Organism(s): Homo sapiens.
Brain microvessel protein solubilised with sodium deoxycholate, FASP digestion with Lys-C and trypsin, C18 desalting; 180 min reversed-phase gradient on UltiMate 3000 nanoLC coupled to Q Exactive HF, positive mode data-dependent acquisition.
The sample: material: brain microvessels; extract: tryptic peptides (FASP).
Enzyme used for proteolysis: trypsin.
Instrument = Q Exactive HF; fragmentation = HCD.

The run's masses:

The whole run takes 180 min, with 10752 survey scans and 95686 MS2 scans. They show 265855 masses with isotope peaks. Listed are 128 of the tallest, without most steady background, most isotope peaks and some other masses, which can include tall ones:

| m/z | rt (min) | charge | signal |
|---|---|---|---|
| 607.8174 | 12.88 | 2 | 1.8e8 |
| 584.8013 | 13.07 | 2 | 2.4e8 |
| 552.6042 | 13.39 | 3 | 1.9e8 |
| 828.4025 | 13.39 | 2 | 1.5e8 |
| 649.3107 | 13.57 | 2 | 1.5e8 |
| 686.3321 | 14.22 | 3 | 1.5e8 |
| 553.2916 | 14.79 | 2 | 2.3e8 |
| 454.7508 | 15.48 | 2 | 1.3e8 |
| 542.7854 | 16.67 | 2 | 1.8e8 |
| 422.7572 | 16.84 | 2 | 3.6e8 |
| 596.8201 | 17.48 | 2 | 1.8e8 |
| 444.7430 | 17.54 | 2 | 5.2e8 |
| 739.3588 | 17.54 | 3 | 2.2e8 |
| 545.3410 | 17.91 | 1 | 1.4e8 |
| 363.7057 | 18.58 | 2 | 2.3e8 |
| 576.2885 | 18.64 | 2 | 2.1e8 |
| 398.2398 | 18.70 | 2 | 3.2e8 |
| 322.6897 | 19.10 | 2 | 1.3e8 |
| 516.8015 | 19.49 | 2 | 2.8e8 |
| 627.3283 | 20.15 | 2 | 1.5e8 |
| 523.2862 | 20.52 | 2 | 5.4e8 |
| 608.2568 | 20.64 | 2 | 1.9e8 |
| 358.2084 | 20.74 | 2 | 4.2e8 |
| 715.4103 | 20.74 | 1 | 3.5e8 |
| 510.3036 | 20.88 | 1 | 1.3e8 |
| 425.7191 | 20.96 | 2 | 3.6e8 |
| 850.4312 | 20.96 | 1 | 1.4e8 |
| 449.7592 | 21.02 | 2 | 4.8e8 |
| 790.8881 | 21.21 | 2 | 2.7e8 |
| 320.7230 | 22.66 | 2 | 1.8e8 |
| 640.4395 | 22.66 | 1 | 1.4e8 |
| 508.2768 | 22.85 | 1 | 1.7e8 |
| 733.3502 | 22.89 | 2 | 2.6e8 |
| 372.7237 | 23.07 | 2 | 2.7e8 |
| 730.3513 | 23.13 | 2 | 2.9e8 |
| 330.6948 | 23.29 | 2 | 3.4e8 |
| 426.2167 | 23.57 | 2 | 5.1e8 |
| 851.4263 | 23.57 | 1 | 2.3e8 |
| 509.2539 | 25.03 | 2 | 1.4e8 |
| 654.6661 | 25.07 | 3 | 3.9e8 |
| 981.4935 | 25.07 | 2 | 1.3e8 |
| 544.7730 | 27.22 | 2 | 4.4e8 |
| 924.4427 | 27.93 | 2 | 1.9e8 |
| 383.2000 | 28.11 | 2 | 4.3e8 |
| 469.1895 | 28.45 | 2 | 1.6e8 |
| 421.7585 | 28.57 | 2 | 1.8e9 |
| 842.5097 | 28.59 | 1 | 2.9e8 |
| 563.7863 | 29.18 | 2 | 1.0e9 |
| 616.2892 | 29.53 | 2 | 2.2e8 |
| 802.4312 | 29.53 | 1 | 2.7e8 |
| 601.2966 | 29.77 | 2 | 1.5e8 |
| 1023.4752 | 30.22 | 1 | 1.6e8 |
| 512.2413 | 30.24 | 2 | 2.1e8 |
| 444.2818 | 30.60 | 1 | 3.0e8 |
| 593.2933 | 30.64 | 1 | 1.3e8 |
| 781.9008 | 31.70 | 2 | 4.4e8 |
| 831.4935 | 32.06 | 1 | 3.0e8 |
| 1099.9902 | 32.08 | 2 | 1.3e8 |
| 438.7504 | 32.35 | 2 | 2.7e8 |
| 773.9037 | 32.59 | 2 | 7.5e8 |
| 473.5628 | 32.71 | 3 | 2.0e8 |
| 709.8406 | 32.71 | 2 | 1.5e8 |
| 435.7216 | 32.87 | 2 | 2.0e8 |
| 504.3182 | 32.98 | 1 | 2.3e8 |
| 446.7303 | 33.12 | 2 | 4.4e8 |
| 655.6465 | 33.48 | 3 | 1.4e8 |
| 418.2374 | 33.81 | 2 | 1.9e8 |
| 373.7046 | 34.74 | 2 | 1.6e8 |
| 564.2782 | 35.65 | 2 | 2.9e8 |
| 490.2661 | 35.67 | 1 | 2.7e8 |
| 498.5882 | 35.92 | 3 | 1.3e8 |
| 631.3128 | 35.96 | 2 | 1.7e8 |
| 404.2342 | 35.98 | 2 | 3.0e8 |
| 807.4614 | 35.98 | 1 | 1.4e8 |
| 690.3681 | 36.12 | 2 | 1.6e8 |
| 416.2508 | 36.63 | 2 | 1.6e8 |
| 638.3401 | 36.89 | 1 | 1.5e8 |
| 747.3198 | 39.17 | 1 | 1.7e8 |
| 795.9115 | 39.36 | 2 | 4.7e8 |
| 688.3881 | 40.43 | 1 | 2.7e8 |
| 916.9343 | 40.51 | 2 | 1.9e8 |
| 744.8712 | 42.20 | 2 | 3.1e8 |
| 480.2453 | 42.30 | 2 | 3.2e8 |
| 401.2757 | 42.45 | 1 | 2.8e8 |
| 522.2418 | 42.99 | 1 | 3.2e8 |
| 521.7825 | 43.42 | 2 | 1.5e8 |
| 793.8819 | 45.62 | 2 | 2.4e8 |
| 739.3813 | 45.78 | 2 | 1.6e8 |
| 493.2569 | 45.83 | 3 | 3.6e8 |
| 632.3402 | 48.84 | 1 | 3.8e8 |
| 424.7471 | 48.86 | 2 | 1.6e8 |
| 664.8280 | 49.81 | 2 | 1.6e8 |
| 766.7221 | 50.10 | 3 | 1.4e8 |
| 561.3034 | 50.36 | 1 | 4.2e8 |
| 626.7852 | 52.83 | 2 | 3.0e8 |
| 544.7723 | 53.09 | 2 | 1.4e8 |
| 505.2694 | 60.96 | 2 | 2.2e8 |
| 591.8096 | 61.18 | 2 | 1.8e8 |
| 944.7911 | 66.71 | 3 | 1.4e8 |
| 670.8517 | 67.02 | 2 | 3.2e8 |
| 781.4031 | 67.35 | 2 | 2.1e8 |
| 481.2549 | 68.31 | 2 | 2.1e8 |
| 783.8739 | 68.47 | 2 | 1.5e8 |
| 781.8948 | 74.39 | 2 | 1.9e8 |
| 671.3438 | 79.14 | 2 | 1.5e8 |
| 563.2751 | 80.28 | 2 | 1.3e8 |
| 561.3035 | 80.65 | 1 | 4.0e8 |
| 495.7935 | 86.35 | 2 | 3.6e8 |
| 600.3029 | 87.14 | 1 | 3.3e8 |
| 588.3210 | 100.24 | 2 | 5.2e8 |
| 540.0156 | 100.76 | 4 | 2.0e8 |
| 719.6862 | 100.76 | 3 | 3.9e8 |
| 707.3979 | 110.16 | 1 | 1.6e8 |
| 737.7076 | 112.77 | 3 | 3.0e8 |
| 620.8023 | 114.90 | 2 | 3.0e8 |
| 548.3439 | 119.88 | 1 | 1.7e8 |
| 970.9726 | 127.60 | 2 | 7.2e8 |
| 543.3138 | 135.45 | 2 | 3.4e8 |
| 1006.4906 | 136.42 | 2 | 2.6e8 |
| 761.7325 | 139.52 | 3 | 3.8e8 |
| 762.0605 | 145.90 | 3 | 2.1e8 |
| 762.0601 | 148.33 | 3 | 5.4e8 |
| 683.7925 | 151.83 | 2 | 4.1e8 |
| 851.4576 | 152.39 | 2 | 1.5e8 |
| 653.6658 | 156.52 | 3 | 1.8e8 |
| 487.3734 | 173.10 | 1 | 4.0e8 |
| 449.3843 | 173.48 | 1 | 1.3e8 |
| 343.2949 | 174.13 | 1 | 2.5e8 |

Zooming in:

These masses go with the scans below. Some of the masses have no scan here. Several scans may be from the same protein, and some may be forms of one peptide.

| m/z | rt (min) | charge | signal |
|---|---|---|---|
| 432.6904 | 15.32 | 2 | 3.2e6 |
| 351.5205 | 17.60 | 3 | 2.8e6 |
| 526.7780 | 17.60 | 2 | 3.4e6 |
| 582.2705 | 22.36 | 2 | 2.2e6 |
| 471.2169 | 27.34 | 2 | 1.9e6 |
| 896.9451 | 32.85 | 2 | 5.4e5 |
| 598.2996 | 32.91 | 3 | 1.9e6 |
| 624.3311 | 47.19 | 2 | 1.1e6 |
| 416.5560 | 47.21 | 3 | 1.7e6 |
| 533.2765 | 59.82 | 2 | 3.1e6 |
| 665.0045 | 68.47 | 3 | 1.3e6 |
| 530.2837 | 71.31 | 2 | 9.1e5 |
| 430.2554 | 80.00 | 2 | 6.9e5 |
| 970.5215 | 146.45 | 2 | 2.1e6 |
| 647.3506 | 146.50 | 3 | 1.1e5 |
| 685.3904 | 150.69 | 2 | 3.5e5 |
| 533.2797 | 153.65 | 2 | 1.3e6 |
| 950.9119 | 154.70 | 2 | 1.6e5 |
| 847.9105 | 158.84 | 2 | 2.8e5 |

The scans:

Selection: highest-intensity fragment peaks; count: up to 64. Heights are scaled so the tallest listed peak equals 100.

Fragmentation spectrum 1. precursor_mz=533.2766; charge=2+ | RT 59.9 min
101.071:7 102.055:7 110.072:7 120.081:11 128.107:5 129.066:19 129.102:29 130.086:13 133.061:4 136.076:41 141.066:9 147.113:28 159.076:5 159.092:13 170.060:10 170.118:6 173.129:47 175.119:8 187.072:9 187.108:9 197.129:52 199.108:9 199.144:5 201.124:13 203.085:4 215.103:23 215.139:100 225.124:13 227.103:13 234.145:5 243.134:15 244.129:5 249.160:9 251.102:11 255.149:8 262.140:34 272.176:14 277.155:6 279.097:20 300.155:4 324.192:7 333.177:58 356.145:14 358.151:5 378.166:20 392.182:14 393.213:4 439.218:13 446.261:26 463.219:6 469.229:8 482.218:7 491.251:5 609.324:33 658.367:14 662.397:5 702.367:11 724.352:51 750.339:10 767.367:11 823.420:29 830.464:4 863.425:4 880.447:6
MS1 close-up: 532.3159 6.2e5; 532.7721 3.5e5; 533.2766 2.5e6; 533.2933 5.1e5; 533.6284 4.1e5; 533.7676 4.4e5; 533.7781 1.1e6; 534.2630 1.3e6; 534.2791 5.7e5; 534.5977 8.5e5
Interpretation: EIVDYIADK (confidence 99%)
Protein: Acyl carrier protein, mitochondrial (NDUFAB1, O14561)
Matched peaks:
a1: 102.055
y1-H2O: 129.102
y1-NH3: 130.086
Y immonium: 136.076
y1: 147.113
internal AD-CO: 159.076
internal AD: 187.072
internal VD-CO: 187.108
internal VD: 215.103
a2: 215.139
b2-H2O: 225.124
b2: 243.134
y2-H2O: 244.129
internal YI-CO: 249.160
internal DY-CO: 251.102
y2: 262.140
internal YI: 277.155
internal DY: 279.097
internal IAD: 300.155
b3-H2O: 324.192
y3: 333.177
internal VDY: 378.166
internal DYI: 392.182
b4-H2O: 439.218
y4: 446.261
internal DYIA: 463.219
internal IVDY: 491.251
y5: 609.324
y6: 724.352
y7: 823.420

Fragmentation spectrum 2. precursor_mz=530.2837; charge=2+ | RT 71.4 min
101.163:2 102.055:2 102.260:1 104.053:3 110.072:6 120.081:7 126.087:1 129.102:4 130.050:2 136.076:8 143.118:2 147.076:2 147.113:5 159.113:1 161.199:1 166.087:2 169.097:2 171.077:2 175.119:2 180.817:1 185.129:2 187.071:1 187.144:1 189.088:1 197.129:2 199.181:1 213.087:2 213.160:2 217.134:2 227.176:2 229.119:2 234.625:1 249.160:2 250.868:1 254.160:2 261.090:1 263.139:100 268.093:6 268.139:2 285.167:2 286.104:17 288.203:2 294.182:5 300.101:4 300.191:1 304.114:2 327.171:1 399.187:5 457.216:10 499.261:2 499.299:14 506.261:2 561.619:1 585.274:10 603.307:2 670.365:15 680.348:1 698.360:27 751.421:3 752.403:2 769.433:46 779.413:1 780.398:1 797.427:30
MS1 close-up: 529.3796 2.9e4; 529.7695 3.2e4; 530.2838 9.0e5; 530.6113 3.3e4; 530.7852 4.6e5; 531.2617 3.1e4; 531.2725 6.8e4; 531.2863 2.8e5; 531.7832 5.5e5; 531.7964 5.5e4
Interpretation: QRGDQLVPF (confidence 99%)
Protein: Transmembrane protein 43 (TMEM43, Q9BTV4)
Matched peaks:
F immonium: 120.081
y1: 166.087
internal VP: 197.129
internal LV: 213.160
y2: 263.139
b2-NH3: 268.139
b2: 285.167
b4: 457.216
b5: 585.274
a6: 670.365
b6-H2O: 680.348
b6: 698.360
a7: 769.433
b7-H2O: 779.413
b7-NH3: 780.398
b7: 797.427

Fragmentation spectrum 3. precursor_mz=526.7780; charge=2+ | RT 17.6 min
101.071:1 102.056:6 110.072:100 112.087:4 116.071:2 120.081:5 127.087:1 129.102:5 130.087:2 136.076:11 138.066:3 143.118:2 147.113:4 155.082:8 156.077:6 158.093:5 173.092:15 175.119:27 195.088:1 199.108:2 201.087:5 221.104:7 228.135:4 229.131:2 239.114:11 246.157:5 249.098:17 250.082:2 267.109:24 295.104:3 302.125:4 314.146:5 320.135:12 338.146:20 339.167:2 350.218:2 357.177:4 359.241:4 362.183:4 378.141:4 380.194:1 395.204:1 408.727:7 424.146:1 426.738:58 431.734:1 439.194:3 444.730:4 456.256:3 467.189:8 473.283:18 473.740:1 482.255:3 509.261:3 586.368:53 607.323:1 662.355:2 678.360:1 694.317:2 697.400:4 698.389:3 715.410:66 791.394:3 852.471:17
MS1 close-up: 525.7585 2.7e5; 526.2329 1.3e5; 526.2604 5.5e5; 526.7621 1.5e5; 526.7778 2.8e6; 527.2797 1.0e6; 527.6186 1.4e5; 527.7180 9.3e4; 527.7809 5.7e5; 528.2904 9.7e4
Interpretation: AEHELNLAR (confidence 99%)
Protein: NADH dehydrogenase [ubiquinone] 1 alpha subcomplex subunit 5 (NDUFA5, Q16718)
Matched peaks:
E immonium: 102.056
H immonium: 110.072
R-NH3 immonium: 112.087
y1-NH3: 158.093
a2: 173.092
y1: 175.119
b2: 201.087
internal LN: 228.135
y2-NH3: 229.131
internal EH-CO: 239.114
y2: 246.157
internal EH-H2O: 249.098
internal EH: 267.109
b3-H2O: 320.135
b3: 338.146
internal ELN-H2O: 339.167
internal ELN: 357.177
y3: 359.241
internal HEL-H2O: 362.183
internal HEL: 380.194
y7^2: 426.738
a4: 439.194
y4-NH3: 456.256
b4: 467.189
y4: 473.283
y8-H2O^2: 482.255
y5: 586.368
b6: 694.317
y6-H2O: 697.400
y6-NH3: 698.389
y6: 715.410
y7: 852.471

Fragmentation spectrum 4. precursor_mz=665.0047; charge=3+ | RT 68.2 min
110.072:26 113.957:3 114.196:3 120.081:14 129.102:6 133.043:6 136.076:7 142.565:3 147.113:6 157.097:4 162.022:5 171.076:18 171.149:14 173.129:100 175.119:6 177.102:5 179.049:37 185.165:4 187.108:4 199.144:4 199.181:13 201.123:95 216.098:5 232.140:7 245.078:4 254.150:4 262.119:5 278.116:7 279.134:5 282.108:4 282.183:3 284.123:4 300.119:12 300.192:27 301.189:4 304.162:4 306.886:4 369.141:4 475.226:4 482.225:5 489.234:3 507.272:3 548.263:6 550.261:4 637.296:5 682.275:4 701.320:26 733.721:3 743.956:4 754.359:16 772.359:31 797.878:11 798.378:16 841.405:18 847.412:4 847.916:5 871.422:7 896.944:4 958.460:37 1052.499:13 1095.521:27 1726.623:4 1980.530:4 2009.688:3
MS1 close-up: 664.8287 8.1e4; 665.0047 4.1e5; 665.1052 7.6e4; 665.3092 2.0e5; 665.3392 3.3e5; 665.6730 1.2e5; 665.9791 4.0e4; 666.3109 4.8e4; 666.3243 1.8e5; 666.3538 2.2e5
Interpretation: SLVVSPDSIHSVAPENEGR (confidence 99%)
Protein: Transmembrane protein 43 (TMEM43, Q9BTV4)
Matched peaks:
H immonium: 110.072
internal VV-CO: 171.149
a2: 173.129
y1: 175.119
internal VS: 187.108
internal VV: 199.144
b2: 201.123
y2: 232.140
internal SPD-H2O: 282.108
b3-H2O: 282.183
internal SPD: 300.119
b3: 300.192
y4: 475.226
y10^2: 548.263
internal PDSIH: 550.261
internal PDSIHS: 637.296
y6: 701.320
y14^2: 754.359
y7: 772.359
y15^2: 797.878
y15^2 M+1: 798.378
y16^2: 847.412
y16^2 M+1: 847.916
y8: 871.422
y17^2: 896.944
y9: 958.460
y10: 1095.521

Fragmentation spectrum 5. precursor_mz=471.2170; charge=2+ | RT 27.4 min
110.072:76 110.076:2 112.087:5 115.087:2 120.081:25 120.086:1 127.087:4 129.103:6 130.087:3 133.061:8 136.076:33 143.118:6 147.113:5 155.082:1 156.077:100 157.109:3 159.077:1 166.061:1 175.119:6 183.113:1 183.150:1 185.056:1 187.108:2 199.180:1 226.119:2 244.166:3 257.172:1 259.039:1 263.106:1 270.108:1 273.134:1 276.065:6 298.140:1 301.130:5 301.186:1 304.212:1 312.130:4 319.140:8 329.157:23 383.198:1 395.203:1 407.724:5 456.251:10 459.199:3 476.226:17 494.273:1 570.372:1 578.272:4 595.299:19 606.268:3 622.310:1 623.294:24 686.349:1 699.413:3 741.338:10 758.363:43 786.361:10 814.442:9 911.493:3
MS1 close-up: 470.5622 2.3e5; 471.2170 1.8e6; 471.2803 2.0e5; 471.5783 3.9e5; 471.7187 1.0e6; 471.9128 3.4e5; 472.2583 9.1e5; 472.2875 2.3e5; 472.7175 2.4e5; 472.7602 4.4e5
Interpretation: RGDFFYH (confidence 90%)
Protein: Transmembrane protein 43 (TMEM43, Q9BTV4)
Matched peaks:
H immonium: 110.072
R-NH3 immonium: 112.087
F immonium: 120.081
Y immonium: 136.076
y1: 156.077
y2-H2O: 301.130
b3-NH3: 312.130
y2: 319.140
b3: 329.157
b4-NH3: 459.199
b4: 476.226
a5: 595.299
b5-NH3: 606.268
b5: 623.294
a6: 758.363
b6: 786.361

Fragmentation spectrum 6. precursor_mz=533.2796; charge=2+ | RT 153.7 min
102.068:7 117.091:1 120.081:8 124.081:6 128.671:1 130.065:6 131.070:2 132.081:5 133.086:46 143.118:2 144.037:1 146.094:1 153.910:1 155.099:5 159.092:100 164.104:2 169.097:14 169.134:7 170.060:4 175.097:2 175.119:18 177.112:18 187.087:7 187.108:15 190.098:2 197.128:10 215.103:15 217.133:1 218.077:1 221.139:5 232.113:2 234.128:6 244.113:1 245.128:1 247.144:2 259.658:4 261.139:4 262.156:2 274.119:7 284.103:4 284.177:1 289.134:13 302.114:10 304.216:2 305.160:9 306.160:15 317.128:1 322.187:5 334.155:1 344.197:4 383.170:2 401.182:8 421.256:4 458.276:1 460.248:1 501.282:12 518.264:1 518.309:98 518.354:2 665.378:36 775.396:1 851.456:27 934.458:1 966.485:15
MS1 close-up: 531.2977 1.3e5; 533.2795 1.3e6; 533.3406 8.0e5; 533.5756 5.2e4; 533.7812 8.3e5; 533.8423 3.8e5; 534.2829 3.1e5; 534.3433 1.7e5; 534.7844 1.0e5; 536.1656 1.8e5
Interpretation: VDWFPVFR (confidence 99%)
Protein: Transmembrane protein 43 (TMEM43, Q9BTV4)
Matched peaks:
F immonium: 120.081
W immonium: 159.092
internal PV-CO: 169.134
y1: 175.119
a2: 187.108
internal PV: 197.128
b2: 215.103
internal FP-CO: 217.133
internal FP: 245.128
internal VF: 247.144
y4^2: 259.658
internal DW-CO: 274.119
internal DW: 302.114
y2-NH3: 305.160
internal WF-CO: 306.160
y2: 322.187
internal WF: 334.155
internal FPV: 344.197
b3-H2O: 383.170
b3: 401.182
y3: 421.256
y4-NH3: 501.282
y4: 518.309
y5: 665.378
y6: 851.456
y7: 966.485

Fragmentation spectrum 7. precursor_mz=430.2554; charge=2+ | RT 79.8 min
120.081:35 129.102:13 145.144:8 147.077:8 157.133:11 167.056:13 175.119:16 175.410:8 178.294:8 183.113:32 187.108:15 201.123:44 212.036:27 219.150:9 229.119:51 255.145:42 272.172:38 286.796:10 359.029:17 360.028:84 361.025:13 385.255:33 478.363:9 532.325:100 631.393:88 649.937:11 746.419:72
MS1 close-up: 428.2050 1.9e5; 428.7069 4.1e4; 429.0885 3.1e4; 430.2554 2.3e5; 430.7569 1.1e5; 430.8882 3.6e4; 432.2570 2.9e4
Interpretation: LDVFLPR (confidence 99%)
Protein: DNA-dependent protein kinase catalytic subunit (PRKDC, P78527)
Matched peaks:
F immonium: 120.081
y1: 175.119
a2: 201.123
b2: 229.119
y2-NH3: 255.145
y2: 272.172
y3: 385.255
y4: 532.325
y5: 631.393
y6: 746.419

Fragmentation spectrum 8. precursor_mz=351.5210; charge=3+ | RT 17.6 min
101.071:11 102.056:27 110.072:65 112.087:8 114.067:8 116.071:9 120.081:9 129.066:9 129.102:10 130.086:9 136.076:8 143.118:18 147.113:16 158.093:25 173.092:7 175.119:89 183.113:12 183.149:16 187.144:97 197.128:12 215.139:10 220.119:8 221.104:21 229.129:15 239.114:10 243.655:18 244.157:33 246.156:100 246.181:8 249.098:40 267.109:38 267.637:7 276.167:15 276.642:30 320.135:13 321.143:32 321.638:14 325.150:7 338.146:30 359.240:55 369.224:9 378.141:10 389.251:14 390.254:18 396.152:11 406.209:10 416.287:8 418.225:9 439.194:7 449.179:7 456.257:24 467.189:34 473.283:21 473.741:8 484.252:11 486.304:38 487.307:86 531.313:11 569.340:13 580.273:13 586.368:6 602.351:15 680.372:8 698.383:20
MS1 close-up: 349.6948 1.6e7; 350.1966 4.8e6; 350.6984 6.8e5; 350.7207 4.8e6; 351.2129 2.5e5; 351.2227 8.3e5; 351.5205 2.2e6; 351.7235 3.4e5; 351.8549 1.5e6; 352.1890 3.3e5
The same neutral mass as scan 3, at another charge and at about the same time. Shared peaks include scan 3's b3, b4, y1, y2, y3, y4 and y5.
Interpretation: AEHELNLAR (confidence 99%)
Protein: NADH dehydrogenase [ubiquinone] 1 alpha subcomplex subunit 5 (NDUFA5, Q16718)
Matched peaks:
E immonium: 102.056
H immonium: 110.072
R-NH3 immonium: 112.087
y1-NH3: 158.093
a2: 173.092
y1: 175.119
y2-NH3: 229.129
y2: 246.156
b3-H2O: 320.135
b3: 338.146
y3: 359.240
internal EHE-H2O: 378.141
internal EHE: 396.152
y7-NH3^2: 418.225
a4: 439.194
b4-H2O: 449.179
y4-NH3: 456.257
b4: 467.189
y4: 473.283
y5-NH3: 569.340
b5: 580.273
y5: 586.368
y6-NH3: 698.383

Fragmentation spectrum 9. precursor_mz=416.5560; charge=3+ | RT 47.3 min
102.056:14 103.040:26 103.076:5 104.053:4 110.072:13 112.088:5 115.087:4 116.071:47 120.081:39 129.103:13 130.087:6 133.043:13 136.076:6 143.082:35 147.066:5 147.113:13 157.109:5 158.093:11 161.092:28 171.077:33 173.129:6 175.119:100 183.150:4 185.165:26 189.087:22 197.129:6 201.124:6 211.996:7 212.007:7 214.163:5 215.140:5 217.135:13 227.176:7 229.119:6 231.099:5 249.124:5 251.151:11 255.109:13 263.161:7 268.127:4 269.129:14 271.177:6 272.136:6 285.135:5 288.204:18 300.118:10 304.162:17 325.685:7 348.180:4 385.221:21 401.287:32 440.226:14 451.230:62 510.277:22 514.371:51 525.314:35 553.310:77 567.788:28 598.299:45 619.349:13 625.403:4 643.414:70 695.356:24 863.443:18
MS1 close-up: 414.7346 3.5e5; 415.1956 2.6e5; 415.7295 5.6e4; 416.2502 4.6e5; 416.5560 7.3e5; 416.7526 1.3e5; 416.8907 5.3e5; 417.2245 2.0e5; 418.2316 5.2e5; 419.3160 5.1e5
Interpretation: IDRPAPFFER (confidence 99%)
Protein: Band 4.1-like protein 1 (EPB41L1, Q9H4G0)
Matched peaks:
E immonium: 102.056
R-NH3 immonium: 112.088
F immonium: 120.081
y1-H2O: 157.109
y1-NH3: 158.093
y1: 175.119
a2: 201.124
b2: 229.119
internal DR: 272.136
y2: 304.162
b6^2: 325.685
y5^2: 348.180
b3: 385.221
internal DRPA: 440.226
y3: 451.230
y8^2: 510.277
a5: 525.314
b5: 553.310
y9^2: 567.788
y4: 598.299
y5: 695.356
y7: 863.443

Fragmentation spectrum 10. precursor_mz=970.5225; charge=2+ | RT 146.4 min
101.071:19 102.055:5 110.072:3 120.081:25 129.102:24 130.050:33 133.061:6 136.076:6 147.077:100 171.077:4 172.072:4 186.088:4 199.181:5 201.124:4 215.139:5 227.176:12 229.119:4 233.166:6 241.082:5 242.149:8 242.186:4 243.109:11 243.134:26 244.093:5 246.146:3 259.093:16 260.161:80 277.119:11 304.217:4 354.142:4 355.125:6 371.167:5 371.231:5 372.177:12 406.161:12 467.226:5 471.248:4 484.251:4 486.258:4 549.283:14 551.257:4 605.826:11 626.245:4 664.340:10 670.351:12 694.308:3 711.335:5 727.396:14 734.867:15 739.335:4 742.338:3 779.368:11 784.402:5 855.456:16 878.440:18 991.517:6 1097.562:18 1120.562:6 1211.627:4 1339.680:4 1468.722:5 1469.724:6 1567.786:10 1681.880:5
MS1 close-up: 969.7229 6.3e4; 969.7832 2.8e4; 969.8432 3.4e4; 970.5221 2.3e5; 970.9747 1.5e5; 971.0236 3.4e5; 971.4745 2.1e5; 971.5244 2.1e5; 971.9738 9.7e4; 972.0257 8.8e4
Interpretation: KLEDQLQGGQLEEVILQ (confidence 99%)
Protein: NADH dehydrogenase [ubiquinone] 1 alpha subcomplex subunit 5 (NDUFA5, Q16718)
Matched peaks:
Q immonium: 101.071
E immonium: 102.055
y1-NH3: 130.050
y1: 147.077
internal QG: 186.088
internal IL-CO: 199.181
internal EV-CO: 201.124
internal IL: 227.176
internal EV: 229.119
internal EE-H2O: 241.082
y2-H2O: 242.149
b2: 242.186
internal QGG: 243.109
y2-NH3: 243.134
internal DQ: 244.093
internal EE: 259.093
y2: 260.161
internal QGGQ: 371.167
b3: 371.231
internal LEE: 372.177
internal LEEV: 471.248
b4: 486.258
b10^2: 549.283
b11^2: 605.826
b12^2: 670.351
b6: 727.396
b13^2: 734.867
b14^2: 784.402
b7: 855.456
b10: 1097.562
b12: 1339.680
b13: 1468.722
b13 M+1: 1469.724
b14: 1567.786

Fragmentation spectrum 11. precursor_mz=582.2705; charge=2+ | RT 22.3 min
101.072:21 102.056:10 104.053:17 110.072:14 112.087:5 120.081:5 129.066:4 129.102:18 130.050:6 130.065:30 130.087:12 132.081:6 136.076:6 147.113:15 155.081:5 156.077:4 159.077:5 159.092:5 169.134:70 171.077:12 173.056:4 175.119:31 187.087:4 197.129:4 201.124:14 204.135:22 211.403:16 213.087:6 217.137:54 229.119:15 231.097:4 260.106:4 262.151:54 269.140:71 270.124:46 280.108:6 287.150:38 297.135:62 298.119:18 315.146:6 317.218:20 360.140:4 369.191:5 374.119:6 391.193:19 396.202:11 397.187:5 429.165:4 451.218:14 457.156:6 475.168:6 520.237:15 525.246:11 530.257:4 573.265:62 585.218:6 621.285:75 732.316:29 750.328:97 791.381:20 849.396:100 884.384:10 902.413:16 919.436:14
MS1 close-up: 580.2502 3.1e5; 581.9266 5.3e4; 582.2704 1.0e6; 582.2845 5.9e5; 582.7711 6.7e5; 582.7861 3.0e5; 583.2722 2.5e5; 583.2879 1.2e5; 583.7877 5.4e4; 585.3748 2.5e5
Interpretation: QWVETEESR (confidence 99%)
Protein: Transmembrane protein 43 (TMEM43, Q9BTV4)
Matched peaks:
a1: 101.072
E immonium: 102.056
R-NH3 immonium: 112.087
W immonium: 159.092
y1: 175.119
internal VE-CO: 201.124
internal ET-H2O: 213.087
internal VE: 229.119
internal ET: 231.097
y2: 262.151
a2: 287.150
b2-H2O: 297.135
b2-NH3: 298.119
b2: 315.146
internal ETE: 360.140
y3: 391.193
b3-H2O: 396.202
b3-NH3: 397.187
y4: 520.237
b4-H2O: 525.246
precursor-H2O^2: 573.265
y5: 621.285
y6-H2O: 732.316
y6: 750.328
y7: 849.396
b7-H2O: 884.384

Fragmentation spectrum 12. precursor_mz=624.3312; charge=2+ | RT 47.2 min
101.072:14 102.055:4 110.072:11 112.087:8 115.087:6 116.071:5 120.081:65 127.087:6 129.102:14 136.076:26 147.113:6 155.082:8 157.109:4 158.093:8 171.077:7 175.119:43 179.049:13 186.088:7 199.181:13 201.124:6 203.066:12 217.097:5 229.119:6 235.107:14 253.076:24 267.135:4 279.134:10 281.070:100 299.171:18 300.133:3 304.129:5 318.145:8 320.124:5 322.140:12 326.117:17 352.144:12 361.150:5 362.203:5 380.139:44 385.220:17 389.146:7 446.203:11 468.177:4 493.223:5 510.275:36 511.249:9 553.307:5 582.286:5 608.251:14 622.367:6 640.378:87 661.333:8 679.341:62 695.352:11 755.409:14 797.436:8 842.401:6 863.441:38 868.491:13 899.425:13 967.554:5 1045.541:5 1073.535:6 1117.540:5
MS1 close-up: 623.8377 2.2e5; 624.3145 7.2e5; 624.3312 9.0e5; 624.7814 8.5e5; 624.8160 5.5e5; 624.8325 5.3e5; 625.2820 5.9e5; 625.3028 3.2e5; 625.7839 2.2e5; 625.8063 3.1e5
The same neutral mass as scan 9, at another charge and at about the same time. Shared peaks include scan 9's b2, b3, b5, y1, y5, y7 and y8^2.
Interpretation: IDRPAPFFER (confidence 99%)
Protein: Band 4.1-like protein 1 (EPB41L1, Q9H4G0)
Matched peaks:
E immonium: 102.055
R-NH3 immonium: 112.087
F immonium: 120.081
y1-H2O: 157.109
y1-NH3: 158.093
y1: 175.119
a2: 201.124
b2: 229.119
b3: 385.220
y8^2: 510.275
b5: 553.307
y5: 695.352
b7: 797.436
y7: 863.441
a9: 1045.541
b9: 1073.535
y9-NH3: 1117.540

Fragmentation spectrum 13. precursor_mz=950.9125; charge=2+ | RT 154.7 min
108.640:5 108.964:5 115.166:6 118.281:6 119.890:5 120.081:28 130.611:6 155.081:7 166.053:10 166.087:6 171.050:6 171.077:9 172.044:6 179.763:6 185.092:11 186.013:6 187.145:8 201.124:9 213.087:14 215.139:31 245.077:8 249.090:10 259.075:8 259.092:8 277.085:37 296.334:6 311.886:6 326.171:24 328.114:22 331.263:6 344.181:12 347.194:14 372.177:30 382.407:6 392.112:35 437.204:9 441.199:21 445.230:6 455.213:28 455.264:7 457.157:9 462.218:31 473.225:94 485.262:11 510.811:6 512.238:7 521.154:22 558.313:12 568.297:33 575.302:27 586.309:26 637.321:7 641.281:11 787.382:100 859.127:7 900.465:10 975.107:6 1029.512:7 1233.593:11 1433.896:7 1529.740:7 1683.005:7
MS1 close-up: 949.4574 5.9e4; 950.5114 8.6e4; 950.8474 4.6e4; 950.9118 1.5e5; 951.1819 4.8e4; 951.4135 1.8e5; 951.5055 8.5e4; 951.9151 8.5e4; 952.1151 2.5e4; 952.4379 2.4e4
Interpretation: M[Oxidation]EDEFGFEIPDIDAEK (confidence 99%)
Protein: Acyl carrier protein, mitochondrial (NDUFAB1, O14561)
Matched peaks:
F immonium: 120.081
b2-CH4SO: 213.087
a2: 249.090
b2-H2O: 259.075
b2: 277.085
internal IPD: 326.171
b3-CH4SO: 328.114
y3: 347.194
b3: 392.112
internal PDID: 441.199
internal EIPD: 455.213
b4-CH4SO: 457.157
y4: 462.218
internal PDIDA: 512.238
b4: 521.154
y5: 575.302
internal PDIDAE: 641.281
y7: 787.382
y8: 900.465
y9: 1029.512
y11: 1233.593

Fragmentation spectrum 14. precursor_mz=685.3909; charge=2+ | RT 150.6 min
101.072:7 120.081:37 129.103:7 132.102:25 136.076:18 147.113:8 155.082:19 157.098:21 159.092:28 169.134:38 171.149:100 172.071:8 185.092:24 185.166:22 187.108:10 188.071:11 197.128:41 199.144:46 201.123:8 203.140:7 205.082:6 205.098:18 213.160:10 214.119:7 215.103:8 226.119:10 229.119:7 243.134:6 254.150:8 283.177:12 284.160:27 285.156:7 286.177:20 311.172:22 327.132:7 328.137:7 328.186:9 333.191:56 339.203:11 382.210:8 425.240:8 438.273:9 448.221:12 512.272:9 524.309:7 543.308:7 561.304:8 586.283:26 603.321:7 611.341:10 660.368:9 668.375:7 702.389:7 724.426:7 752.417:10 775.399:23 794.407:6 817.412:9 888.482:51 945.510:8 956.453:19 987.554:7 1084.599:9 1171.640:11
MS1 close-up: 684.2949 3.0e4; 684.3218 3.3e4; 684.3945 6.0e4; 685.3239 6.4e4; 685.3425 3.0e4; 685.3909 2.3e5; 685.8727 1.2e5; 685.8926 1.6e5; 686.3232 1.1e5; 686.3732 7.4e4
Interpretation: VVSPVIDVIDWK (confidence 99%)
Protein: Polypeptide N-acetylgalactosaminyltransferase 15 (GALNT15, Q8N3T1)
Matched peaks:
y1-H2O: 129.103
y1: 147.113
W immonium: 159.092
a2: 171.149
b2: 199.144
internal VSP: 284.160
b3: 286.177
internal VID: 328.186
y2: 333.191
internal PVID: 425.240
y3: 448.221
internal PVIDV: 524.309
y4: 561.304
y5: 660.368
y6: 775.399
y7: 888.482
y8: 987.554
y9: 1084.599
y10: 1171.640

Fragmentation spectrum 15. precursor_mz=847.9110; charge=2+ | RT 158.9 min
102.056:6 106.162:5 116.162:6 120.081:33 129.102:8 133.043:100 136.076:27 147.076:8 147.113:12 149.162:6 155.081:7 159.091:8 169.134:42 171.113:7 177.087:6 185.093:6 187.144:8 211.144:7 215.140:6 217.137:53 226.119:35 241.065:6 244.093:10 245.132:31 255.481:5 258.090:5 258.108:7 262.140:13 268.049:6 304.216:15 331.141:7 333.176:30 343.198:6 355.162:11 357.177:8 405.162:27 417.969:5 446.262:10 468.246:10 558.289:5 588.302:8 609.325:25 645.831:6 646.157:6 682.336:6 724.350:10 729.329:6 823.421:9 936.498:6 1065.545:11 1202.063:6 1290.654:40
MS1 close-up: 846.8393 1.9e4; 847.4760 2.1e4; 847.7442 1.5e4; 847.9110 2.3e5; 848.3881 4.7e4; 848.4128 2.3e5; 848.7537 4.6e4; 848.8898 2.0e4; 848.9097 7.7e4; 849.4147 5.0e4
Compared with scan 1, the neutral mass is about 629.27 Da heavier. Shared peaks include that scan's y1, y2, y3, y4, y5, y6 and y7.
Interpretation: LMC[Carbamidomethyl]PQEIVDYIADK (confidence 99%)
Protein: Acyl carrier protein, mitochondrial (NDUFAB1, O14561)
Matched peaks:
E immonium: 102.056
y1-H2O: 129.102
C(cam) immonium: 133.043
Y immonium: 136.076
y1: 147.113
a2: 217.137
internal PQ: 226.119
b2: 245.132
internal C[Carbamidomethyl]P: 258.090
internal QE: 258.108
y2: 262.140
y3: 333.176
internal PQE: 355.162
b3: 405.162
y4: 446.262
internal PQEI: 468.246
y10-H2O^2: 588.302
y5: 609.325
y11^2: 645.831
internal PQEIVD: 682.336
y6: 724.350
y7: 823.421
y8: 936.498
y9: 1065.545
y11: 1290.654

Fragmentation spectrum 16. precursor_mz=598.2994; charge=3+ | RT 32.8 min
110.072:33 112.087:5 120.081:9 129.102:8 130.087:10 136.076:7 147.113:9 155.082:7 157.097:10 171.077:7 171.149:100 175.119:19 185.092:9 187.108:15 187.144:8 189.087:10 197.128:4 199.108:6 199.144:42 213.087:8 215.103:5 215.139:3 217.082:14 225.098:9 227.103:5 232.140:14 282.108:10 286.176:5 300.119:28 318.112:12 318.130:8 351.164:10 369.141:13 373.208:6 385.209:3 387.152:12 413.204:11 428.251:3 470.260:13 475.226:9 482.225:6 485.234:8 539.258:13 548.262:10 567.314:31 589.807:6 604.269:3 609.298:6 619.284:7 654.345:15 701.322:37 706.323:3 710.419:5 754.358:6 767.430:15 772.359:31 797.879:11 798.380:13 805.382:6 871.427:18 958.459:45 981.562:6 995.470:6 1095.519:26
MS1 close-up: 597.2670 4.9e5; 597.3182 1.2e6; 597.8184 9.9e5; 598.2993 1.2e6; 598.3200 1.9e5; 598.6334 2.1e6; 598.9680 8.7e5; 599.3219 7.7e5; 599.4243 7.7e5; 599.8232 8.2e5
Relative to scan 4, the neutral mass is about 200.12 Da lighter. Recurring here: that scan's y6, y7, y8, y9, y10, y10^2, y14^2 and y15^2.
Interpretation: VVSPDSIHSVAPENEGR (confidence 99%)
Protein: Transmembrane protein 43 (TMEM43, Q9BTV4)
Matched peaks:
H immonium: 110.072
R-NH3 immonium: 112.087
internal SP-CO: 157.097
a2: 171.149
y1: 175.119
internal SP: 185.092
internal VS: 187.108
internal PE-CO: 199.108
b2: 199.144
internal PD: 213.087
internal HS: 225.098
internal PE: 227.103
y2: 232.140
internal SPD-H2O: 282.108
b3: 286.176
internal SPD: 300.119
y6^2: 351.164
internal SPDS: 387.152
internal PDSI: 413.204
y4: 475.226
y10-H2O^2: 539.258
y10^2: 548.262
y5: 604.269
y6: 701.322
y14^2: 754.358
y7: 772.359
y15^2: 797.879
y15^2 M+1: 798.380
y8: 871.427
y9: 958.459
y10: 1095.519

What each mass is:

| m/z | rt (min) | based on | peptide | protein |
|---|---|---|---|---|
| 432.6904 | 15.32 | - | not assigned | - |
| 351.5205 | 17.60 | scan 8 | AEHELNLAR | NDUFA5 |
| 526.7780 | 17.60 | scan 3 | AEHELNLAR | NDUFA5 |
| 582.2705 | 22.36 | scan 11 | QWVETEESR | TMEM43 |
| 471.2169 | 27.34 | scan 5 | RGDFFYH | TMEM43 |
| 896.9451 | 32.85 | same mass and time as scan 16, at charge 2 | VVSPDSIHSVAPENEGR | TMEM43 |
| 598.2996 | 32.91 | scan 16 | VVSPDSIHSVAPENEGR | TMEM43 |
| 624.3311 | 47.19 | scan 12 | IDRPAPFFER | EPB41L1 |
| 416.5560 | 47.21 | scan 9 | IDRPAPFFER | EPB41L1 |
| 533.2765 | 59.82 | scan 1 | EIVDYIADK | NDUFAB1 |
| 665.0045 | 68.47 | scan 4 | SLVVSPDSIHSVAPENEGR | TMEM43 |
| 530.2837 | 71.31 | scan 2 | QRGDQLVPF | TMEM43 |
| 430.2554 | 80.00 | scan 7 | LDVFLPR | PRKDC |
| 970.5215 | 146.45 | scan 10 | KLEDQLQGGQLEEVILQ | NDUFA5 |
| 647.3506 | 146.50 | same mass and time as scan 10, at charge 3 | KLEDQLQGGQLEEVILQ | NDUFA5 |
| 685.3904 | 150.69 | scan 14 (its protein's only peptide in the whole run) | VVSPVIDVIDWK | GALNT15 (rests on one peptide) |
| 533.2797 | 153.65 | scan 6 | VDWFPVFR | TMEM43 |
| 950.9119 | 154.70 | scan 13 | M[Oxidation]EDEFGFEIPDIDAEK | NDUFAB1 |
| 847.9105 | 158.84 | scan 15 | LMC[Carbamidomethyl]PQEIVDYIADK | NDUFAB1 |

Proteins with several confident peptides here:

- Scans 1, 13 and 15: 3 peptides of Acyl carrier protein, mitochondrial (NDUFAB1, O14561). These scans cover residues 122-151 of its 156 residues.
- Scans 2, 4, 5, 6, 11 and 16: 6 peptides of Transmembrane protein 43 (TMEM43, Q9BTV4). These scans cover residues 69-87, 123-131, 221-227, 267-275 and 334-341 of its 400 residues.
- Scans 3, 8 and 10: 2 peptides of NADH dehydrogenase [ubiquinone] 1 alpha subcomplex subunit 5 (NDUFA5, Q16718). These scans cover residues 67-92 of its 116 residues.